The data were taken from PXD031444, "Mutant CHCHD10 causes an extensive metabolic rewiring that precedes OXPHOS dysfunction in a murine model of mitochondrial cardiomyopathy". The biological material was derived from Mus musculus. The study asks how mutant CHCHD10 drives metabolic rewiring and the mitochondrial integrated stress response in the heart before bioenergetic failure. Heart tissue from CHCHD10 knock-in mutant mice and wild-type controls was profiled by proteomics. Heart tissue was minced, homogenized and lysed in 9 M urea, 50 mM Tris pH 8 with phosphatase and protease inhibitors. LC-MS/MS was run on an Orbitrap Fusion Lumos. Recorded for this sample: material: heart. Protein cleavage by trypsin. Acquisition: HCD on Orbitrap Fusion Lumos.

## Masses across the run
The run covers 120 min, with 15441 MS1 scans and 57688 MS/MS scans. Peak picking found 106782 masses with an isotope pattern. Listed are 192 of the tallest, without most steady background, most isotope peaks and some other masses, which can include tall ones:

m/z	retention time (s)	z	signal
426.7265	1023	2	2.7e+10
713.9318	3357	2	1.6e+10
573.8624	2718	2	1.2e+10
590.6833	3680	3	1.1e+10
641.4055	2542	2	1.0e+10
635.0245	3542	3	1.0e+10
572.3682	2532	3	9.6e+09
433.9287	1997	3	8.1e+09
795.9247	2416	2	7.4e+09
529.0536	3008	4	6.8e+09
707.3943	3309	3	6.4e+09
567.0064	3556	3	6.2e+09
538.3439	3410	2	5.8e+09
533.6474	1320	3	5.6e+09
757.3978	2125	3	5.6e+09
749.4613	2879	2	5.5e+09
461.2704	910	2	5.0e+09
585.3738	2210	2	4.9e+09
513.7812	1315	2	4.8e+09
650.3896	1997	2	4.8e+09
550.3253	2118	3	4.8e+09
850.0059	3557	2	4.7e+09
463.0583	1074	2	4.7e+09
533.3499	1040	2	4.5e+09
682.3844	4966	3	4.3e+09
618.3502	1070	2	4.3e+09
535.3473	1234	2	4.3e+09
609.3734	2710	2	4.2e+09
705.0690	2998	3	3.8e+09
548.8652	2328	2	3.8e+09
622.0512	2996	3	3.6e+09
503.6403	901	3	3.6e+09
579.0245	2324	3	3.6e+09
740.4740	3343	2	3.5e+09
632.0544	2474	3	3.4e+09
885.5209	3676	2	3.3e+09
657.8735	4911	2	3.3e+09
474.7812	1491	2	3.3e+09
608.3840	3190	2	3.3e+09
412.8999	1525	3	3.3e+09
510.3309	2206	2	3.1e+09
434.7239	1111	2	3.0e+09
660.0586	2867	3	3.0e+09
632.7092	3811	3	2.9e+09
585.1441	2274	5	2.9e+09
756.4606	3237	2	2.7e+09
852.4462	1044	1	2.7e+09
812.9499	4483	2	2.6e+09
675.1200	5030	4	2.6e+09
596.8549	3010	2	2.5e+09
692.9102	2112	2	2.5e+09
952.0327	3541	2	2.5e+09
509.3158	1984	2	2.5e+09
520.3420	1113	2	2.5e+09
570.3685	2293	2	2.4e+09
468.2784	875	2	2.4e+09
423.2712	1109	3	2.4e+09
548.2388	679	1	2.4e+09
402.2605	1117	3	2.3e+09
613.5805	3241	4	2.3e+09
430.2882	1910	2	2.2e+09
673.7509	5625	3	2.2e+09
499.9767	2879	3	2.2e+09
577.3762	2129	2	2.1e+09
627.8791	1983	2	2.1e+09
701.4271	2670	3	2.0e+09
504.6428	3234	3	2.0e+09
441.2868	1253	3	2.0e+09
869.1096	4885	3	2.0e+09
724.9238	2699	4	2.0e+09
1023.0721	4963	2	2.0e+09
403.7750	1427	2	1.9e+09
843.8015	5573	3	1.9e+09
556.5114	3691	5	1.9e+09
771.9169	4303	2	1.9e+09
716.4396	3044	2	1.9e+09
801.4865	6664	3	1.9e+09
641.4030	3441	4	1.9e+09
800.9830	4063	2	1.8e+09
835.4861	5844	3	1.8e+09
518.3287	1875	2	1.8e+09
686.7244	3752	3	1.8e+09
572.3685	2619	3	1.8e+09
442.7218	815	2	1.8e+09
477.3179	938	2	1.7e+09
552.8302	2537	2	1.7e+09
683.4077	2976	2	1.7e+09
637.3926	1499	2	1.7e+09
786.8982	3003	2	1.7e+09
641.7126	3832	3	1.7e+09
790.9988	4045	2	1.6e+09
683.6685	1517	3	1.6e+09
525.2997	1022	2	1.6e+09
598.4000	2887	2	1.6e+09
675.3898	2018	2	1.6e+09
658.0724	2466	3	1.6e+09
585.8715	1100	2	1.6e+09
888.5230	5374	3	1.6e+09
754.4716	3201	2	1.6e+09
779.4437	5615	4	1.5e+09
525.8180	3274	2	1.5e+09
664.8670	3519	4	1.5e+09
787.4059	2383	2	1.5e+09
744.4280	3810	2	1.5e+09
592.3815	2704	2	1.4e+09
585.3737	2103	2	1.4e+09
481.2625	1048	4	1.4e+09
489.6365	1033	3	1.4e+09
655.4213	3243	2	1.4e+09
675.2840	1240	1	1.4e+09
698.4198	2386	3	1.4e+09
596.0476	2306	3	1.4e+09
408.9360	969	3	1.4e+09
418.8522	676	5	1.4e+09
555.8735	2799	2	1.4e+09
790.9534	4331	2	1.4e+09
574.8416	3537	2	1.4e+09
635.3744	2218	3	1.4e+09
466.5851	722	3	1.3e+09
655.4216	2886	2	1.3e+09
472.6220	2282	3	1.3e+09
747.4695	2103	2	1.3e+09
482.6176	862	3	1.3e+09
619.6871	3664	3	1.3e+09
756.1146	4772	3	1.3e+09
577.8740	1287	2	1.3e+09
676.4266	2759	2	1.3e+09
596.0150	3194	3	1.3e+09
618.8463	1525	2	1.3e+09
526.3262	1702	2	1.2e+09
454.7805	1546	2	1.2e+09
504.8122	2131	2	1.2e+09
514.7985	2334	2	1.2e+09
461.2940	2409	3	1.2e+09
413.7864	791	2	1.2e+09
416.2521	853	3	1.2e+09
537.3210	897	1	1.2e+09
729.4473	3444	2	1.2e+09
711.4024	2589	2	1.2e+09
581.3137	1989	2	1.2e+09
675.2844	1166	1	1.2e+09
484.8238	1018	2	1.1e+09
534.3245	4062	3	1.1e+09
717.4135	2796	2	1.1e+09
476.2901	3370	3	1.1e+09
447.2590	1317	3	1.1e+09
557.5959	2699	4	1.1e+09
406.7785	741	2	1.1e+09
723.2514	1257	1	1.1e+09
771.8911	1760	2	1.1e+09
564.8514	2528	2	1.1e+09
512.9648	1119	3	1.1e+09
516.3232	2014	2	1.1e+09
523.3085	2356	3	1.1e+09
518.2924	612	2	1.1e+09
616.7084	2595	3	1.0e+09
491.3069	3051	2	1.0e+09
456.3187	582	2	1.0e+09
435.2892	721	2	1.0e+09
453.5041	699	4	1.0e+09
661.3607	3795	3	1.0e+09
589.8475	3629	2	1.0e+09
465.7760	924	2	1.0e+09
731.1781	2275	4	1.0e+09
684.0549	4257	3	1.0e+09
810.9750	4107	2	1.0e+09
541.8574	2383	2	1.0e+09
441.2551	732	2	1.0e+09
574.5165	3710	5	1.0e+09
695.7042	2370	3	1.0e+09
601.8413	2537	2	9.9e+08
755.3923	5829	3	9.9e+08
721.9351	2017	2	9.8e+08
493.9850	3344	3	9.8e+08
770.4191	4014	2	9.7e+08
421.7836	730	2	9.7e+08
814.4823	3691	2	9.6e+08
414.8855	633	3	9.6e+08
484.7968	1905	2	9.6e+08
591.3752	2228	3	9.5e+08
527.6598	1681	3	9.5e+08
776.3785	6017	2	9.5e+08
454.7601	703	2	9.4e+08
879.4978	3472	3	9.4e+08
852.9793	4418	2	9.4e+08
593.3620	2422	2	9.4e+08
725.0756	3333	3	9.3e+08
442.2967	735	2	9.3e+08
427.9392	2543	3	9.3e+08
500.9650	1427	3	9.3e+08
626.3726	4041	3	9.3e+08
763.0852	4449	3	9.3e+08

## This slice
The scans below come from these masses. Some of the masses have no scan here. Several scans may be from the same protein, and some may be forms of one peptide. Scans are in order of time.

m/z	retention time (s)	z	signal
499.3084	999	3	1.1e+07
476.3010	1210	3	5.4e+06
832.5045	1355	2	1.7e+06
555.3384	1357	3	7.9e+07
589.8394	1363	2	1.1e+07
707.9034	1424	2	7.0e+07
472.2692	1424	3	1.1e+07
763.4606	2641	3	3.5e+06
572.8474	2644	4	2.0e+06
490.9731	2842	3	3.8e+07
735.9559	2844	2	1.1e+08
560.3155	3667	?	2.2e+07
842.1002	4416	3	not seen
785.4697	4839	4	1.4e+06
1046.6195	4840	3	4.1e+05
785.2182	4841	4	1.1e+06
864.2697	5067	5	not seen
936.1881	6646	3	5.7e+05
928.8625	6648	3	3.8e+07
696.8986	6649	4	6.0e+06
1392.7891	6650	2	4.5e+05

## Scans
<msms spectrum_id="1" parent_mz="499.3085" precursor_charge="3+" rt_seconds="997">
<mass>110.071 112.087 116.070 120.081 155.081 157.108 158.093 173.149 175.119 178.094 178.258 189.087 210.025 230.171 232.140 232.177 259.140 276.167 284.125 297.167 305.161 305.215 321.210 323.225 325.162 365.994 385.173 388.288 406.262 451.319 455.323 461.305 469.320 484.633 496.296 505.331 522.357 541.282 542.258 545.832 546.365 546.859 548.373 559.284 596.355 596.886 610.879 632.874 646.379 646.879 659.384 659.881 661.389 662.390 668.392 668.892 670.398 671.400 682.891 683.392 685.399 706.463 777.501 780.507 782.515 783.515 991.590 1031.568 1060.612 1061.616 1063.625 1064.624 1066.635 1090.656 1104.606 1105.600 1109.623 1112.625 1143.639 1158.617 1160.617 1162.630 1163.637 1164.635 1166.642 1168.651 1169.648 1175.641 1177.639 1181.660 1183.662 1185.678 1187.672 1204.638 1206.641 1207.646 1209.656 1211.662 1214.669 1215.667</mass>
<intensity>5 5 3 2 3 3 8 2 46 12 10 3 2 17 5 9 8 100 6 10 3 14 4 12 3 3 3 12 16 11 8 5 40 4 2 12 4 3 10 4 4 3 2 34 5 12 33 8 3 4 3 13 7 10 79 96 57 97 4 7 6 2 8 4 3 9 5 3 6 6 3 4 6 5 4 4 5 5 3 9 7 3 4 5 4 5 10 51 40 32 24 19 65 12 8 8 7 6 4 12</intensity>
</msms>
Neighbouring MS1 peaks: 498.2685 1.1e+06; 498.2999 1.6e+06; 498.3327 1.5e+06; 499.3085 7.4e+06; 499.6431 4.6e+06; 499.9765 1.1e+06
Putative peptide: (+304.21)-TVK(+304.21)PGETR, very high, 99%
From: Titin (Ttn, A2ASS6)
Fragment ions:
276.167  y2+
175.119  y1+
469.320  b3++
559.284  y5+
610.879  b6++
406.262  b1+
305.215  tag ion
505.331  b2+
542.258  y5-NH3+
158.093  y1-NH3+
259.140  y2-NH3+
284.125  internal-PGE
991.590  y6+
1090.656  y7+
112.087  imm R-NH3
545.832  y7++
385.173  internal-PGET
157.108  y1-H2O+
496.296  y6++

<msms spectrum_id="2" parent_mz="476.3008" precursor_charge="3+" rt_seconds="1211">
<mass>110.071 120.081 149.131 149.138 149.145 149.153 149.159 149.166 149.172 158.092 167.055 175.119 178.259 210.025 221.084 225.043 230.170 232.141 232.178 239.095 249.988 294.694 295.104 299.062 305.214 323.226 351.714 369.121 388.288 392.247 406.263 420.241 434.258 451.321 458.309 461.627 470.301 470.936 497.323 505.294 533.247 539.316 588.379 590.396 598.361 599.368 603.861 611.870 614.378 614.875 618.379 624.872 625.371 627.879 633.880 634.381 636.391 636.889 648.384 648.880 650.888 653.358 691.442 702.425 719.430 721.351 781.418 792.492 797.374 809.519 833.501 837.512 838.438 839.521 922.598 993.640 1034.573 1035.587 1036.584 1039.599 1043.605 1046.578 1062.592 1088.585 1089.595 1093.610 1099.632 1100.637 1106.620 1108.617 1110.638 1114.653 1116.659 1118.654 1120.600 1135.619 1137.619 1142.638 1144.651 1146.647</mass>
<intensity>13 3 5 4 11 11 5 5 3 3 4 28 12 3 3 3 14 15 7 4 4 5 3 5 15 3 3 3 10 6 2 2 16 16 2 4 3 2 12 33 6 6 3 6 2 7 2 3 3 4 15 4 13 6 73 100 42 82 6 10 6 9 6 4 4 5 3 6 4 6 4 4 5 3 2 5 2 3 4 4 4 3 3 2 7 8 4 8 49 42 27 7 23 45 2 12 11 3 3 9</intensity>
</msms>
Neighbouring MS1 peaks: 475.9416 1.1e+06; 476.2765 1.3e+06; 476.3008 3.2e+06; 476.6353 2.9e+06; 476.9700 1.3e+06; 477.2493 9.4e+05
Putative peptide: (+304.21)-EAITTK(+304.21)R, high, 90%
From: Titin (Ttn, A2ASS6)
Fragment ions:
505.294  b2+
175.119  y1+
434.258  b1+
305.214  tag ion
618.379  b3+
497.323  y6++
590.396  y2-NH3+
792.492  y4-NH3+
691.442  y3-NH3+
809.519  y4+
993.640  y6+
719.430  b4+
470.301  p-H2O+++
158.092  y1-NH3+
406.263  a1+
922.598  y5+
Likely interfering peptide: (+304.21)-SFNAGGHK(+304.21) (3+), giving y1+ 451.321, b2+ 539.316, y2+ 588.379, b3+ 653.358, y4+ 702.425, b5+ 781.418, b6+ 838.438, y7+ 1034.573

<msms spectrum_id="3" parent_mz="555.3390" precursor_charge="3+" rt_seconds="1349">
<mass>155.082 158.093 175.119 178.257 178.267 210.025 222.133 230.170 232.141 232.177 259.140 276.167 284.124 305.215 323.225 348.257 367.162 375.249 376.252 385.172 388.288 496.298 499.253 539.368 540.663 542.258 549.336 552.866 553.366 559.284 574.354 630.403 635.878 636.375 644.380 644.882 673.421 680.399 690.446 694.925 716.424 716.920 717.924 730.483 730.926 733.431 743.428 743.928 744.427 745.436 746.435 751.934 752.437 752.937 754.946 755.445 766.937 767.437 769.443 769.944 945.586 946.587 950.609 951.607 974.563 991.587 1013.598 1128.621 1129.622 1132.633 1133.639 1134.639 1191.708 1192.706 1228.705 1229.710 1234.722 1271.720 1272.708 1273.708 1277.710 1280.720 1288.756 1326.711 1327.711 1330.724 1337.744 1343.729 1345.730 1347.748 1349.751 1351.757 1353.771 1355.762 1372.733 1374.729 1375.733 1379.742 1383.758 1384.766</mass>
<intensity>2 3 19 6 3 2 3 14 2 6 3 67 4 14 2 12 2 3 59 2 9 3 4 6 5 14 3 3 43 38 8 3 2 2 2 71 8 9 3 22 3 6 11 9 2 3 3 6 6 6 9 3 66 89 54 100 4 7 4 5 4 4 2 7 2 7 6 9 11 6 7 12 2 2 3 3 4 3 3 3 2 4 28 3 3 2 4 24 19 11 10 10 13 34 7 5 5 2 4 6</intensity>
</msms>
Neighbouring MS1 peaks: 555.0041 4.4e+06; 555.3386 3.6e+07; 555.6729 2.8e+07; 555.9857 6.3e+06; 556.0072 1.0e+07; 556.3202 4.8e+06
Compared with scan 1, the neutral mass is about 168.09 Da heavier. The peaks in common include scan 1's y1+, y2+, y5+, y6+ and y6++. Moved by the same mass, divided by the ion's charge: scan 1's b1+ to 574.354 (b3+ here), b2+ to 673.421 (b4+ here), b3++ to 553.366 (b5++ here), b6++ to 694.925 (b8++ here).
Putative peptide: (+304.21)-APTVK(+304.21)PGETR, very high, 99%
From: Titin (Ttn, A2ASS6)
Fragment ions:
644.882  y9++
276.167  y2+
376.252  b1+
553.366  b5++
559.284  y5+
1288.756  y9+
694.925  b8++
175.119  y1+
305.215  tag ion
542.258  y5-NH3+
348.257  a1+
730.483  internal-PTVK(+304.21)
574.354  b3+
673.421  b4+
991.587  y6+
284.124  internal-PGE
549.336  p-H2O+++
716.424  internal-K(+304.21)PGE
259.140  y2-NH3+
496.298  y6++
158.093  y1-NH3+
1271.720  y9-NH3+
630.403  b7++
636.375  y9-H2O++ M+1
635.878  y9-H2O++
385.172  internal-PGET
974.563  y6-NH3+
1192.706  y8+ M+1
1191.708  y8+

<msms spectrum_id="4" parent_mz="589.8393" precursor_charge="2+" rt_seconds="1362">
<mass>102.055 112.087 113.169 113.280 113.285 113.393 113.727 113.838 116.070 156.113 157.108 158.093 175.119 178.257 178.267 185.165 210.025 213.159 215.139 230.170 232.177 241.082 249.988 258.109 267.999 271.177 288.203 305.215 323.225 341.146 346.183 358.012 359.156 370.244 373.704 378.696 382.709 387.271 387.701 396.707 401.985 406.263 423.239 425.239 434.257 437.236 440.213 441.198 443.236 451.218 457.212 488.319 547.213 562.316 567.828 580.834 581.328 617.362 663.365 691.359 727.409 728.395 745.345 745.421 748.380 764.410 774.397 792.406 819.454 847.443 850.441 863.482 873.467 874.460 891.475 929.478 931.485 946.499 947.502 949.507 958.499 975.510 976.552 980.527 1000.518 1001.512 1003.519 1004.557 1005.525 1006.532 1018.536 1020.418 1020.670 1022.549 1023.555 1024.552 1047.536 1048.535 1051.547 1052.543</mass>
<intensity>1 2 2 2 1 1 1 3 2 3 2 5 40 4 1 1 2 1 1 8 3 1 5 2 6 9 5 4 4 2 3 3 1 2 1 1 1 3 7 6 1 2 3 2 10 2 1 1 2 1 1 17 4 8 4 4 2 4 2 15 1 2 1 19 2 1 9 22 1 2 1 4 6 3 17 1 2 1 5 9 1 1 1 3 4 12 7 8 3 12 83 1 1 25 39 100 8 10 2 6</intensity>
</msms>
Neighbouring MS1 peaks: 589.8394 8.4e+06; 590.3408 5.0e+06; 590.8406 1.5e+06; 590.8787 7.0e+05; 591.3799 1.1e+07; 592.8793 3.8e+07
Putative peptide: (+304.21)-EQETVLR, very high, 98%
From: Titin (Ttn, A2ASS6)
Fragment ions:
175.119  y1+
792.406  b4+
745.421  y6+
488.319  y4+
891.475  b5+
691.359  b3+
434.257  b1+
774.397  b4-H2O+
271.177  y2-NH3+
1004.557  b6+
562.316  b2+
873.467  b5-H2O+
158.093  y1-NH3+
288.203  y2+
305.215  tag ion
863.482  a5+
580.834  p-H2O++
617.362  y5+
387.271  y3+
728.395  y6-NH3+
341.146  internal-QET-H2O
406.263  a1+
112.087  imm R-NH3
663.365  a3+
581.328  p-NH3++
370.244  y3-NH3+
157.108  y1-H2O+
727.409  y6-H2O+
764.410  a4+
359.156  internal-QET
102.055  imm E

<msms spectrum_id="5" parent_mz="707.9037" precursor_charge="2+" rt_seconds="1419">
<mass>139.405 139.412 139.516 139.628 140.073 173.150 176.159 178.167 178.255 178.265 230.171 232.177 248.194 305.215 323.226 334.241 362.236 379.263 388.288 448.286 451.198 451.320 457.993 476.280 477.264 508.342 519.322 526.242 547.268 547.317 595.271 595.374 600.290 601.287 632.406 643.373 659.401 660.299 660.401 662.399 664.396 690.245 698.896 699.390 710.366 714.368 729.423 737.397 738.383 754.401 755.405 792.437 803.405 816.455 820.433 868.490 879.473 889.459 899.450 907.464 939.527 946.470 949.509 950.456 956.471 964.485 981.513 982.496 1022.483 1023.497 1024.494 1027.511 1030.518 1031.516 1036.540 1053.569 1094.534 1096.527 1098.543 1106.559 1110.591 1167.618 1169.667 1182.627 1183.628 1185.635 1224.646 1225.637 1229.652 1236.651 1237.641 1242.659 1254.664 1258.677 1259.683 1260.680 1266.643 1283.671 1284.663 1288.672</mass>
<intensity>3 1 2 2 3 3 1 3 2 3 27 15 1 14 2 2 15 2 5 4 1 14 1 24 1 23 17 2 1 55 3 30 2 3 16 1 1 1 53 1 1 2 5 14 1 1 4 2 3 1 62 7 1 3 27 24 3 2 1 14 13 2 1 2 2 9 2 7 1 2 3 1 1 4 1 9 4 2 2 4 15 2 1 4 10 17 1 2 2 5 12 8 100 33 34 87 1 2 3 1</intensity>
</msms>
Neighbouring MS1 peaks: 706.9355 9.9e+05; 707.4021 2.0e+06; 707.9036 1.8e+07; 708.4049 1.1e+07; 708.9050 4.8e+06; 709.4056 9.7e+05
Putative peptide: (+304.21)-GNAIC(+57.02)SGK(+304.21), very high, 99%
From: Titin (Ttn, A2ASS6)
Fragment ions:
755.405  y4+
547.317  b3+
660.401  b4+
595.374  y3+
820.433  b5+
476.280  b2+
868.490  y5+
508.342  y2+
519.322  a3+
632.406  a4+
362.236  b1+
305.215  tag ion
907.464  b6+
451.320  y1+
699.390  p-NH3++
939.527  y6+
1053.569  y7+
964.485  b7+
792.437  a5+
698.896  p-H2O++
448.286  a2+
879.473  a6+
738.383  y4-NH3+
737.397  y4-H2O+
889.459  b6-H2O+
946.470  b7-H2O+
334.241  a1+
803.405  b5-NH3+
643.373  b4-NH3+
1036.540  y7-NH3+

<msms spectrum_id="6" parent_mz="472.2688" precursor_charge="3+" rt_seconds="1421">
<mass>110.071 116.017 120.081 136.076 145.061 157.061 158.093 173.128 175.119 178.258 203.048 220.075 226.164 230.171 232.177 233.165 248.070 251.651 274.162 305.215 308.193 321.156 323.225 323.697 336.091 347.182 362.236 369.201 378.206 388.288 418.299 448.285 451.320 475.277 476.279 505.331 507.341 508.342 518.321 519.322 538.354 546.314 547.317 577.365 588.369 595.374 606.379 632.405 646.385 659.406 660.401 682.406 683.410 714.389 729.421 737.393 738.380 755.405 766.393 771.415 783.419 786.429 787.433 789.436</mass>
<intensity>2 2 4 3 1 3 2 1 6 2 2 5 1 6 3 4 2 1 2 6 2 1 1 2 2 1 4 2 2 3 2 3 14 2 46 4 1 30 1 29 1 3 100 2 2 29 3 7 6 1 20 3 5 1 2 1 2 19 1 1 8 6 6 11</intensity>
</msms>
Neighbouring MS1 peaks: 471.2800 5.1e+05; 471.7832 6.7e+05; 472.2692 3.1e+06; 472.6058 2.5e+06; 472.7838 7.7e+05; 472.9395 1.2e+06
Same neutral mass as scan 5, at another charge and at about the same time. Recurring here: scan 5's b1+, b2+, b3+, b4+, y1+, y2+, y3+ and y4+.
Putative peptide: (+304.21)-GNAIC(+57.02)SGK(+304.21), high, 90%
From: Titin (Ttn, A2ASS6)
Fragment ions:
547.317  b3+
476.279  b2+
508.342  y2+
595.374  y3+
519.322  a3+
660.401  b4+
755.405  y4+
451.320  y1+
632.405  a4+
305.215  tag ion
220.075  internal-C(+57.02)S-CO
362.236  b1+
448.285  a2+
248.070  internal-C(+57.02)S
369.201  y4-H2O++
378.206  y4++
738.380  y4-NH3+
577.365  y3-H2O+
737.393  y4-H2O+
145.061  internal-SG
226.164  y1++

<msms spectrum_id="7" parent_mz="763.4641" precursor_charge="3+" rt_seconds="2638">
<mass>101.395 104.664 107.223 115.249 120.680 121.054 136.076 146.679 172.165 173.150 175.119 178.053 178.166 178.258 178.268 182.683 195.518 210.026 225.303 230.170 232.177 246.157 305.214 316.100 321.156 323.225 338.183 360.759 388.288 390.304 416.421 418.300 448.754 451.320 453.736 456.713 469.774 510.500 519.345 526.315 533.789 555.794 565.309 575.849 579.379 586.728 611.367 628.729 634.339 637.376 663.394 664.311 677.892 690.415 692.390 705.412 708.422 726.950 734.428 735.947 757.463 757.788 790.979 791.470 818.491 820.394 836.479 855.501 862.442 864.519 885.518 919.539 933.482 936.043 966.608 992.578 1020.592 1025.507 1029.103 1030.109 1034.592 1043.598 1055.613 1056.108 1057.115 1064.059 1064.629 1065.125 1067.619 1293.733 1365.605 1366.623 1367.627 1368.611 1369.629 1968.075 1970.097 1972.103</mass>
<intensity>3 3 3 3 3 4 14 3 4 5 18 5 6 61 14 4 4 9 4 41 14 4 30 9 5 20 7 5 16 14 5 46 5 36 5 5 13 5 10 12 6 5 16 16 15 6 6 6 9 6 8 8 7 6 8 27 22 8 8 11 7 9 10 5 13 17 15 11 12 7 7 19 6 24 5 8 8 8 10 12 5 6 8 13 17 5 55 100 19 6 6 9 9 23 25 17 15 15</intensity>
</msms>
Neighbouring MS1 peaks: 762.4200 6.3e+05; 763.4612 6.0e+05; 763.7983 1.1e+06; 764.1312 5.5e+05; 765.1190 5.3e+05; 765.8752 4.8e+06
Putative peptide: (+304.21)-ITGEITTK(+304.21)QEQK(+304.21), very high, 99%
From: Titin (Ttn, A2ASS6)
Fragment ions:
418.300  b1+
451.320  y1+
305.214  tag ion
705.412  b4+
936.043  y11++
708.422  y3+
919.539  b6+
836.479  y4+
579.379  y2+
390.304  a1+
818.491  b5+
855.501  b10++
735.947  y7++
519.345  b2+
790.979  b9++
757.788  p-NH3+++
726.950  b8++
1020.592  b7+
885.518  y10++
757.463  p-H2O+++
690.415  y3-H2O+

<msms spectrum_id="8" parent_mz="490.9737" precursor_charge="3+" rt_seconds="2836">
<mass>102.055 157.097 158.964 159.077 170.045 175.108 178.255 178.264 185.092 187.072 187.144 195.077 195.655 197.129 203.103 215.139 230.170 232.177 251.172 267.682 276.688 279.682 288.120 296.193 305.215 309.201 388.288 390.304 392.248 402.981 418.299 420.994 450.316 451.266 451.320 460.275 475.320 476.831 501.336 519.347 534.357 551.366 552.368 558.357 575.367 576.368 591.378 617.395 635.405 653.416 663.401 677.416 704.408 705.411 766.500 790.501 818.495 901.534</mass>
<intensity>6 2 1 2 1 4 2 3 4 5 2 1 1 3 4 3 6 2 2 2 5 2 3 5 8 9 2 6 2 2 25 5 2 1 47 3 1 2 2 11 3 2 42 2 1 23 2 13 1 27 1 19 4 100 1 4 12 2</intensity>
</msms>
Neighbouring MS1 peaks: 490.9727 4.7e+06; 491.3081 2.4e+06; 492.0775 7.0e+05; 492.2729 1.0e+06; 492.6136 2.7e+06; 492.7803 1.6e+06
Compared with scan 7, the neutral mass is about 817.47 Da lighter. Shared peaks include that scan's b1+, b2+, b4+, b5+ and y1+.
Putative peptide: (+304.21)-ITGEITTK(+304.21), very high, 99%
From: Titin (Ttn, A2ASS6)
Fragment ions:
705.411  b4+
451.320  y1+
552.368  y2+
653.416  y3+
418.299  b1+
576.368  b3+
677.416  a4+
818.495  b5+
519.347  b2+
305.215  tag ion
102.055  imm E
390.304  a1+
187.072  internal-GE
276.688  y2++
175.108  internal-TT-CO
185.092  internal-TT-H2O
203.103  internal-TT
790.501  a5+
215.139  internal-IT
197.129  internal-IT-H2O
288.120  internal-TGE
534.357  y2-H2O+
901.534  b6-H2O+
159.077  internal-TG
501.336  b2-H2O+
187.144  internal-IT-CO
558.357  b3-H2O+
267.682  y2-H2O++
766.500  y4+
635.405  y3-H2O+

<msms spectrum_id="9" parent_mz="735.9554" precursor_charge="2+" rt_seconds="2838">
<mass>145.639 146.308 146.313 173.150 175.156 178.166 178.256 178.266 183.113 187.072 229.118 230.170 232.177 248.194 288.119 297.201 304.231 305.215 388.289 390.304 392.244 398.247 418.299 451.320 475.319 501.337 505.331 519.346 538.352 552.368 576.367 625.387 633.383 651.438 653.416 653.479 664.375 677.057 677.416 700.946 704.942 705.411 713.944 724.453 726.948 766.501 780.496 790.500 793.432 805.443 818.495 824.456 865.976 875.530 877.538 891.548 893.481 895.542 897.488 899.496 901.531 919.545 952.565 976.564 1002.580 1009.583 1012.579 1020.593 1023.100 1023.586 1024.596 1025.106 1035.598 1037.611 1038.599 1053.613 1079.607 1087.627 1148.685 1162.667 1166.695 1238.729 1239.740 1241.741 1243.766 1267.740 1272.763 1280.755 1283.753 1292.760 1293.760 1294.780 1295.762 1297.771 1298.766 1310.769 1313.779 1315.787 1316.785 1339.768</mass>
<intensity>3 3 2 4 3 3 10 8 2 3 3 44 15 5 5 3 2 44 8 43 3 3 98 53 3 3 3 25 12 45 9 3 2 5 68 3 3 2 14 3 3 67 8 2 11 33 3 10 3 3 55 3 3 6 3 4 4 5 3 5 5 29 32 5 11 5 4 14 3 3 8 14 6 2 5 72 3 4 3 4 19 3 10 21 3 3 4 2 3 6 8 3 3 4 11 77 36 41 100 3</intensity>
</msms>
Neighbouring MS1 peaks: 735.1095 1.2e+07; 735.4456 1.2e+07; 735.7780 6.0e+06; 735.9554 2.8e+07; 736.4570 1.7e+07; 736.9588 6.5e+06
The same neutral mass as scan 8, at another charge and at about the same time. The peaks in common include scan 8's b2+, b3+, b4+, b5+, y1+, y2+, y3+ and y4+.
Putative peptide: (+304.21)-ITGEITTK(+304.21), very high, 99%
From: Titin (Ttn, A2ASS6)
Fragment ions:
418.299  b1+
1053.613  y7+
653.416  y3+
705.411  b4+
818.495  b5+
451.320  y1+
552.368  y2+
305.215  tag ion
390.304  a1+
766.501  y4+
952.565  y6+
919.545  b6+
519.346  b2+
1020.593  b7+
677.416  a4+
1002.580  b7-H2O+
726.948  p-H2O++
790.500  a5+
576.367  b3+
1035.598  y7-H2O+
288.119  internal-TGE
901.531  b6-H2O+
895.542  y5+
891.548  a6+
501.337  b2-H2O+
877.538  y5-H2O+
187.072  internal-GE

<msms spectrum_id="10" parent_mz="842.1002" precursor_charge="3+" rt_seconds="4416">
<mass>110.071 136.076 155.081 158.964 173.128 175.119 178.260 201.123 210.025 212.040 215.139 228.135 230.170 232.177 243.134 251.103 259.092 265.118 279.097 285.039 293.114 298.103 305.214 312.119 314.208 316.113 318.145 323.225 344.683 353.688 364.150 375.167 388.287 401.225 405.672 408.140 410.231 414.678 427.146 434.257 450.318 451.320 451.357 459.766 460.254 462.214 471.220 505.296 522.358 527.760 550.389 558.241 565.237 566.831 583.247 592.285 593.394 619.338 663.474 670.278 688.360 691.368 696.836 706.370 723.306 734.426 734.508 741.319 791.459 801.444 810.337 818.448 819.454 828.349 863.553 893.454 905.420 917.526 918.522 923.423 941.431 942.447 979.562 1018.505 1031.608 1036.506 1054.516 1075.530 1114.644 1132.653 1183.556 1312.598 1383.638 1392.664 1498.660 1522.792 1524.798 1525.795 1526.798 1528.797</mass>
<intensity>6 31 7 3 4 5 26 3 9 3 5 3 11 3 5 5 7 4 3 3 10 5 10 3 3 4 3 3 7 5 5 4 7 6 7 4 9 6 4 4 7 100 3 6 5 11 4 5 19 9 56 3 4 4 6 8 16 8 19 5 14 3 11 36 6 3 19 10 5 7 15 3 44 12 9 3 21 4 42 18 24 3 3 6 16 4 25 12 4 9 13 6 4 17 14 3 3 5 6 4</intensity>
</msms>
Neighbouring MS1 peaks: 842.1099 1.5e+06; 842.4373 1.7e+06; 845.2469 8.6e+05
Putative peptide: HGETSASASLLEEADYEALVK(+304.21), very high, 99%
From: Titin (Ttn, A2ASS6)
Fragment ions:
451.320  y1+
550.389  y2+
136.076  imm Y
1054.516  b11+
941.431  b10+
734.508  y4+
663.474  y3+
923.423  b10-H2O+
810.337  b9-H2O+
1498.660  b15+
1183.556  b12+
828.349  b9+
462.214  b10-H2O++
741.319  b8+
305.214  tag ion
293.114  internal-YE
863.553  y5+
527.760  b11++
592.285  b12++
259.092  internal-EE
405.672  b9-H2O++
583.247  b6+
1312.598  b13+
414.678  b9++
110.071  imm H
723.306  b8-H2O+
215.139  internal-LE-CO
251.103  internal-DY-CO
243.134  internal-LE
298.103  internal-EAD-H2O
505.296  y6-NH3++
364.150  internal-YEA
670.278  b7+
173.128  internal-SL-CO
408.140  internal-DYE
265.118  internal-YE-CO
565.237  b6-H2O+
1383.638  b14+
1036.506  b11-H2O+
316.113  internal-EAD
471.220  b10++
279.097  internal-DY
201.123  internal-SL
314.208  internal-SLL

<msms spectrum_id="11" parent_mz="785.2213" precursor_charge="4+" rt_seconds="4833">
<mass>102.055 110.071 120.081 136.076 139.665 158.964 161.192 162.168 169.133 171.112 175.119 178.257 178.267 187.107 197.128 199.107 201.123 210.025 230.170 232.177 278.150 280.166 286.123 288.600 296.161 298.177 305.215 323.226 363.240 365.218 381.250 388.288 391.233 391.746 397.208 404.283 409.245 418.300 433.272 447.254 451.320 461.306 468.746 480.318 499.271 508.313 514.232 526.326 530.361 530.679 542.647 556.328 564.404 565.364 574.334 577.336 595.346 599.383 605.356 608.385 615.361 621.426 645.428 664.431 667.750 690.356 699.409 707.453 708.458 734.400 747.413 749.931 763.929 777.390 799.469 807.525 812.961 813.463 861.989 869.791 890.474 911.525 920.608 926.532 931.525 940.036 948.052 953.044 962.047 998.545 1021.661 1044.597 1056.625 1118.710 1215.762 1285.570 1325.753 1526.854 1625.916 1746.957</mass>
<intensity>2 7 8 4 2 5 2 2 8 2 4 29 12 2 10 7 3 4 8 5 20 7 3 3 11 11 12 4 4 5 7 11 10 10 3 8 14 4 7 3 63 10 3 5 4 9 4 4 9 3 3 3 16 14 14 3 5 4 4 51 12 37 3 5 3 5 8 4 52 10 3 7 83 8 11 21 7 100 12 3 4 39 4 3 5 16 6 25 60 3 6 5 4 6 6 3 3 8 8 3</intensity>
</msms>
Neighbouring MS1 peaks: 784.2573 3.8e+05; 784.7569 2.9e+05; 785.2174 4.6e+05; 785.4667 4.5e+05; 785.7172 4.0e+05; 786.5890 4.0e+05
Putative peptide: (+304.21)-VTETARVPAPAEVPVTPPTLVSGLK(+304.21), very high, 99%
From: Titin (Ttn, A2ASS6)
Fragment ions:
813.463  b13++
763.929  b12++
451.320  y1+
962.047  b16++
708.458  y4+
608.385  y9++
911.525  b15++
621.426  y3+
953.044  b16-H2O++
807.525  y5+
278.150  internal-TPP-H2O
564.404  y2+
409.245  internal-PPTL
305.215  tag ion
861.989  b14++
615.361  b9++
296.161  internal-TPP
298.177  internal-PVT
197.128  internal-VP
508.313  internal-PPTLV
404.283  b1+
1526.854  b12+
699.409  b11++
1625.916  b13+
169.133  internal-VP-CO
280.166  internal-PVT-H2O
199.107  internal-TP
1118.710  y8+
1215.762  y9+
1021.661  y7+
365.218  internal-VPAP
1044.597  b7-NH3+
595.346  internal-PPTLVS
920.608  y6+
599.383  y9-H2O++
397.208  internal-PAEV
201.123  internal-VT
187.107  internal-VS
171.112  internal-GL
102.055  imm E

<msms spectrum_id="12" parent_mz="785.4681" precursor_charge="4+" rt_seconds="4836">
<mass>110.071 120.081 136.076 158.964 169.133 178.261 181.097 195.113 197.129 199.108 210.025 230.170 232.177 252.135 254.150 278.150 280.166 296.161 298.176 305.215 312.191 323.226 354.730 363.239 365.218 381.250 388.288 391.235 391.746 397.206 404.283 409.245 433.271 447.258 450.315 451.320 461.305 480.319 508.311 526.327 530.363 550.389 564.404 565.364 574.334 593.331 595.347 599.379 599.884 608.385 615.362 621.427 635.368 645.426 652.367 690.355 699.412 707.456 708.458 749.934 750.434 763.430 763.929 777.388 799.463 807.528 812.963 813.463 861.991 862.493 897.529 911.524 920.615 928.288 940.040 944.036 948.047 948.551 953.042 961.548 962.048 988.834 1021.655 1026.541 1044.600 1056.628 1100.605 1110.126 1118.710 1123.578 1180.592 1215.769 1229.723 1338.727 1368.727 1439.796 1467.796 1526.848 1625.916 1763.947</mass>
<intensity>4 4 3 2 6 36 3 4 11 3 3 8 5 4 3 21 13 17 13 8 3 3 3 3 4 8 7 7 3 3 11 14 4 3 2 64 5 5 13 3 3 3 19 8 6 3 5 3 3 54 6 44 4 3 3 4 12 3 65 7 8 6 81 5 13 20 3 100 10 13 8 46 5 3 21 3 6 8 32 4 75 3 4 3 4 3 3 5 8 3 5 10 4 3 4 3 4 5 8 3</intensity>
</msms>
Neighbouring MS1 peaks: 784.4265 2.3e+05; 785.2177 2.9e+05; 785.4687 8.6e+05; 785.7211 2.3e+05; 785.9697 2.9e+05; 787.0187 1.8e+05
Putative peptide: (+304.21)-VTETARVPAPAEVPVTPPTLVSGLK(+304.21) selected as M+1, very high, 99%
From: Titin (Ttn, A2ASS6)
Fragment ions:
813.463  b13++
763.929  b12++
962.048  b16++
708.458  y4+
451.320  y1+
608.385  y9++
911.524  b15++
621.427  y3+
953.042  b16-H2O++
278.150  internal-TPP-H2O
807.528  y5+
564.404  y2+
296.161  internal-TPP
409.245  internal-PPTL
280.166  internal-PVT-H2O
862.493  b14++ M+1
298.176  internal-PVT
508.311  internal-PPTLV
699.412  b11++
404.283  b1+
197.129  internal-VP
1215.769  y9+
861.991  b14++
305.215  tag ion
1625.916  b13+
1118.710  y8+
615.362  b9++
169.133  internal-VP-CO
595.347  internal-PPTLVS
920.615  y6+
1526.848  b12+
365.218  internal-VPAP
1044.600  b7-NH3+
195.113  internal-PP
1229.723  b9+
1021.655  y7+
181.097  internal-TP-H2O
599.884  y9-H2O++ M+1
593.331  internal-PAEVPV
599.379  y9-H2O++
199.108  internal-TP
397.206  internal-PAEV
354.730  y4++
312.191  internal-PTL

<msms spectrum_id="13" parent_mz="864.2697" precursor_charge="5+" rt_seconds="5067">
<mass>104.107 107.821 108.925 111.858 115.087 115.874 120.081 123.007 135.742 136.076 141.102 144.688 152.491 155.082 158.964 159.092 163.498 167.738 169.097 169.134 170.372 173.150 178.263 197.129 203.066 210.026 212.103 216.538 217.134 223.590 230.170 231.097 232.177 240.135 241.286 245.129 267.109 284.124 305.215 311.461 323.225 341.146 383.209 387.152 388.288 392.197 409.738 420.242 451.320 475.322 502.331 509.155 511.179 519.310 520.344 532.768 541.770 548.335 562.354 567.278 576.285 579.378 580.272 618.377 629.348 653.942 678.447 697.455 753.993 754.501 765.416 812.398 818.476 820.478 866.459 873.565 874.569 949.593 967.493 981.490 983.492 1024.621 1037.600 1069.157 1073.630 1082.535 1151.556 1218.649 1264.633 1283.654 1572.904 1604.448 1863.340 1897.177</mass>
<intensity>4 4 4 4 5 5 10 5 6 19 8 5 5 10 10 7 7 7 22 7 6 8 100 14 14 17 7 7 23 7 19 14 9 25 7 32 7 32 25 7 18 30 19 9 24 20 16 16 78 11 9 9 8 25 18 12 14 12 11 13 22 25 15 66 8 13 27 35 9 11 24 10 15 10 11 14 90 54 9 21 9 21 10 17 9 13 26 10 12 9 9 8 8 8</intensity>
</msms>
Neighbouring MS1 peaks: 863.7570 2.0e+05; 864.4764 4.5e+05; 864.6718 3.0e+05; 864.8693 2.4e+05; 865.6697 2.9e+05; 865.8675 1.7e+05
Putative peptide: (+304.21)-DVVM(+15.99)TDTSITEEQAGPGEPAAPFFISK(+304.21)PVVQK(+304.21), very high, 99%
From: Titin (Ttn, A2ASS6)
Fragment ions:
874.569  y5+
451.320  y1+
618.377  b3+
949.593  y11++
697.455  y7++
284.124  internal-PGE
341.146  internal-GPGE
678.447  y3+
1151.556  b8-H2O+
305.215  tag ion
240.135  internal-PAA
579.378  y2+
519.310  b2+
765.416  b4+
981.490  b6+
1024.621  internal-PFFISK(+304.21)
392.197  internal-PFF
1069.157  y14++
420.242  b1+
1082.535  b7+
653.942  y6++
1264.633  b9-H2O+
754.501  y8++ M+1
562.354  y2-NH3+
866.459  b5+
120.081  imm F
1218.649  b9-CH4SO+
753.993  y8++
387.152  internal-EEQ
212.103  internal-GPG

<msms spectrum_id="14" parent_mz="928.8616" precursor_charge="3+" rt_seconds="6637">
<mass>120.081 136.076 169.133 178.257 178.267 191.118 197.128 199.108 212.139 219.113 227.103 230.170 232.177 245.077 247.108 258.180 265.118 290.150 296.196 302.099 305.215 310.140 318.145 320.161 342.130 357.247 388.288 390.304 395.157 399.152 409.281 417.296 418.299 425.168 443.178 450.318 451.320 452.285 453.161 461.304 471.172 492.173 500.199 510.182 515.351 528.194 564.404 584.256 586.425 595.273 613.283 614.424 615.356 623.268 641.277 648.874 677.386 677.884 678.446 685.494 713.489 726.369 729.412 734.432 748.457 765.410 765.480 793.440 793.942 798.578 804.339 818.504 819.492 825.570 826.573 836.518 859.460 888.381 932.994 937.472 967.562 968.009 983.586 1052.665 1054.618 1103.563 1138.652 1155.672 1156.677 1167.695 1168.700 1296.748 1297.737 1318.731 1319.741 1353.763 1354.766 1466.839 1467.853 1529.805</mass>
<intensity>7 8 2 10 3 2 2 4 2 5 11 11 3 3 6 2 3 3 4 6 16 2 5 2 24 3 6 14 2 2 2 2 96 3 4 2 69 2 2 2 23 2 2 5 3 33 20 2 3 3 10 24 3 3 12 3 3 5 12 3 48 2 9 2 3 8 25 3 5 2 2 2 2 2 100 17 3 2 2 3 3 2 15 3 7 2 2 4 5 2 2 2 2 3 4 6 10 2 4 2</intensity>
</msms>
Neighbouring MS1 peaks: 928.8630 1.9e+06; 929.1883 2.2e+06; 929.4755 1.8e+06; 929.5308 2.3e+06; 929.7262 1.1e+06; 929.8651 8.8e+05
Putative peptide: (+304.21)-IPVVLPEDEGIYTAFASNIK(+304.21), very high, 99%
From: Titin (Ttn, A2ASS6)
Fragment ions:
826.573  b5+
418.299  b1+
451.320  y1+
713.489  b4+
528.194  internal-PEDEG
765.480  y4+
342.130  internal-PED
614.424  b3+
471.172  internal-PEDE
564.404  y2+
836.518  y5+
305.215  tag ion
983.586  y6+
390.304  a1+
678.446  y3+
641.277  internal-PEDEGI
227.103  internal-PE
1354.766  b10+ M+1
136.076  imm Y
120.081  imm F
1054.618  y7+
247.108  internal-YT-H2O
1353.763  b10+
302.099  internal-DEG
1156.677  y8+ M+1
219.113  internal-AF
1155.672  y8+
296.196  internal-PVV
1319.741  y9+ M+1
1467.853  b11+ M+1
199.108  internal-PE-CO
1052.665  b7+
685.494  a4+
515.351  b2+
748.457  y4-NH3+
265.118  internal-YT
290.150  internal-AFA
586.425  a3+
1318.731  y9+
245.077  internal-ED
1168.700  b8+ M+1
1466.839  b11+
197.128  internal-PV
191.118  internal-AF-CO
1296.748  b9+
1138.652  y8-NH3+
798.578  a5+
1167.695  b8+
409.281  internal-PVVL
819.492  y5-NH3+
320.161  internal-TAF
169.133  internal-PV-CO
818.504  y5-H2O+

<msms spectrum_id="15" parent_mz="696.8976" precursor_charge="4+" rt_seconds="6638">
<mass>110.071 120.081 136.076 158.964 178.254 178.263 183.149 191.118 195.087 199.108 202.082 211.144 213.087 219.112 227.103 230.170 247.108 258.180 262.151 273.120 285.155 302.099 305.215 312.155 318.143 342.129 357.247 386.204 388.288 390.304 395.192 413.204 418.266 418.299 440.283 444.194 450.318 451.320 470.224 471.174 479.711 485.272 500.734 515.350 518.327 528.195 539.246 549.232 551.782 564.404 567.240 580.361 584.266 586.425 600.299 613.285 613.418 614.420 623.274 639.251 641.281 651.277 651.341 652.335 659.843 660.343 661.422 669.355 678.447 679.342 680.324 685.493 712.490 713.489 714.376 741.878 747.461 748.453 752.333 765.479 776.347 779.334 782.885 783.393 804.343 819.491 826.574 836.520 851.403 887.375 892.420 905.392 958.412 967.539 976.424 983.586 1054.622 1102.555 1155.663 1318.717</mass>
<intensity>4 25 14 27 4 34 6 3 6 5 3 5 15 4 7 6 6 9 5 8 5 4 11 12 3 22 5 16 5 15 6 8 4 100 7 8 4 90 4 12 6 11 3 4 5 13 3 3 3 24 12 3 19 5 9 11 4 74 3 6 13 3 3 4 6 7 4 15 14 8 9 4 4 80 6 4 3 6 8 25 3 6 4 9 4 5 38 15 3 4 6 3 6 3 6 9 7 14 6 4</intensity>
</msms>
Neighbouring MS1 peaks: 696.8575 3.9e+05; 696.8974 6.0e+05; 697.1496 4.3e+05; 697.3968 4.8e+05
The same neutral mass as scan 14, in a different charge state and at about the same time. Shared peaks include that scan's y1+, y2+, y3+, y4+, y5+, y6+, y7+ and y8+.
Putative peptide: (+304.21)-IPVVLPEDEGIYTAFASNIK(+304.21), very high, 99%
From: Titin (Ttn, A2ASS6)
Fragment ions:
418.299  b1+
451.320  y1+
713.489  b4+
614.420  b3+
826.574  b5+
120.081  imm F
765.479  y4+
564.404  y2+
342.129  internal-PED
386.204  internal-ASNI
836.520  y5+
390.304  a1+
136.076  imm Y
678.447  y3+
528.195  internal-PEDEG
641.281  internal-PEDEGI
471.174  internal-PEDE
305.215  tag ion
983.586  y6+
273.120  internal-ASN
227.103  internal-PE
1054.622  y7+
183.149  internal-LP-CO
748.453  y4-NH3+
1155.663  y8+
199.108  internal-PE-CO
211.144  internal-LP
819.491  y5-NH3+
586.425  a3+
515.350  b2+
302.099  internal-DEG
219.112  internal-AF
685.493  a4+
661.422  y3-NH3+
202.082  internal-SN
747.461  y4-H2O+
191.118  internal-AF-CO

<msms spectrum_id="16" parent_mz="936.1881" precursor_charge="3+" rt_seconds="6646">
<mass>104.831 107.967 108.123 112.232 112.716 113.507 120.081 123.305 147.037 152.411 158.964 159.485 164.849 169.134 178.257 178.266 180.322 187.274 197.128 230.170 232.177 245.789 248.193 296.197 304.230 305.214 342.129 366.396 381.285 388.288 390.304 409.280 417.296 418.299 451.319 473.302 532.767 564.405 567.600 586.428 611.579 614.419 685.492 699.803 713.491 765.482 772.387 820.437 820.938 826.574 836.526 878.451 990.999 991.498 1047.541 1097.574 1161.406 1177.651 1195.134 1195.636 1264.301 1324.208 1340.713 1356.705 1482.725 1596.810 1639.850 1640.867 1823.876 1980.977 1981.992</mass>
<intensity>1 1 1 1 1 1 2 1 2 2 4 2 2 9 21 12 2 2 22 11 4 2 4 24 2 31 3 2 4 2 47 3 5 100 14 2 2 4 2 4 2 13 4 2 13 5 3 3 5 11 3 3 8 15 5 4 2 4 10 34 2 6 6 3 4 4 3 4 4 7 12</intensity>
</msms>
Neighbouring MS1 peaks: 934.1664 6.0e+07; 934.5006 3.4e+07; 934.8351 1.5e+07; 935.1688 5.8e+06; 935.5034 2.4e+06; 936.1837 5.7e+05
Putative peptide: not identified

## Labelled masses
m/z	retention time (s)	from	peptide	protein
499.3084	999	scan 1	(+304.21)-TVK(+304.21)PGETR	Ttn
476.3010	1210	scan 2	(+304.21)-EAITTK(+304.21)R	Ttn
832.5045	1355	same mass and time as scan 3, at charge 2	(+304.21)-APTVK(+304.21)PGETR	Ttn
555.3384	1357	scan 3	(+304.21)-APTVK(+304.21)PGETR	Ttn
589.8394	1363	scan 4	(+304.21)-EQETVLR	Ttn
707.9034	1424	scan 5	(+304.21)-GNAIC(+57.02)SGK(+304.21)	Ttn
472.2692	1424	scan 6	(+304.21)-GNAIC(+57.02)SGK(+304.21)	Ttn
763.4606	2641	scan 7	(+304.21)-ITGEITTK(+304.21)QEQK(+304.21)	Ttn
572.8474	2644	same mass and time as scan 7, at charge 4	(+304.21)-ITGEITTK(+304.21)QEQK(+304.21)	Ttn
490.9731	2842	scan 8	(+304.21)-ITGEITTK(+304.21)	Ttn
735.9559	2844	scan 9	(+304.21)-ITGEITTK(+304.21)	Ttn
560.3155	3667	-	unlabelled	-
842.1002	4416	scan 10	HGETSASASLLEEADYEALVK(+304.21)	Ttn
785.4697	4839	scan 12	(+304.21)-VTETARVPAPAEVPVTPPTLVSGLK(+304.21) selected as M+1	Ttn
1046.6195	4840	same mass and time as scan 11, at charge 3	(+304.21)-VTETARVPAPAEVPVTPPTLVSGLK(+304.21)	Ttn
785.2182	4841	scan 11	(+304.21)-VTETARVPAPAEVPVTPPTLVSGLK(+304.21)	Ttn
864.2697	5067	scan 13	(+304.21)-DVVM(+15.99)TDTSITEEQAGPGEPAAPFFISK(+304.21)PVVQK(+304.21)	Ttn
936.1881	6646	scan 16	unlabelled	-
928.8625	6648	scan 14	(+304.21)-IPVVLPEDEGIYTAFASNIK(+304.21)	Ttn
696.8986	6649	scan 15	(+304.21)-IPVVLPEDEGIYTAFASNIK(+304.21)	Ttn
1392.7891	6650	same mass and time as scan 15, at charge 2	(+304.21)-IPVVLPEDEGIYTAFASNIK(+304.21)	Ttn

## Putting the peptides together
- Scans 1, 2, 3, 4, 5, 6, 7, 8, 9, 10, 11, 12, 13, 14 and 15: 11 peptides of Titin (Ttn, A2ASS6). These scans cover residues 538-549, 632-638, 669-675, 862-871, 929-953, 1063-1094, 1164-1184 and 1353-1380 of its 35213 residues.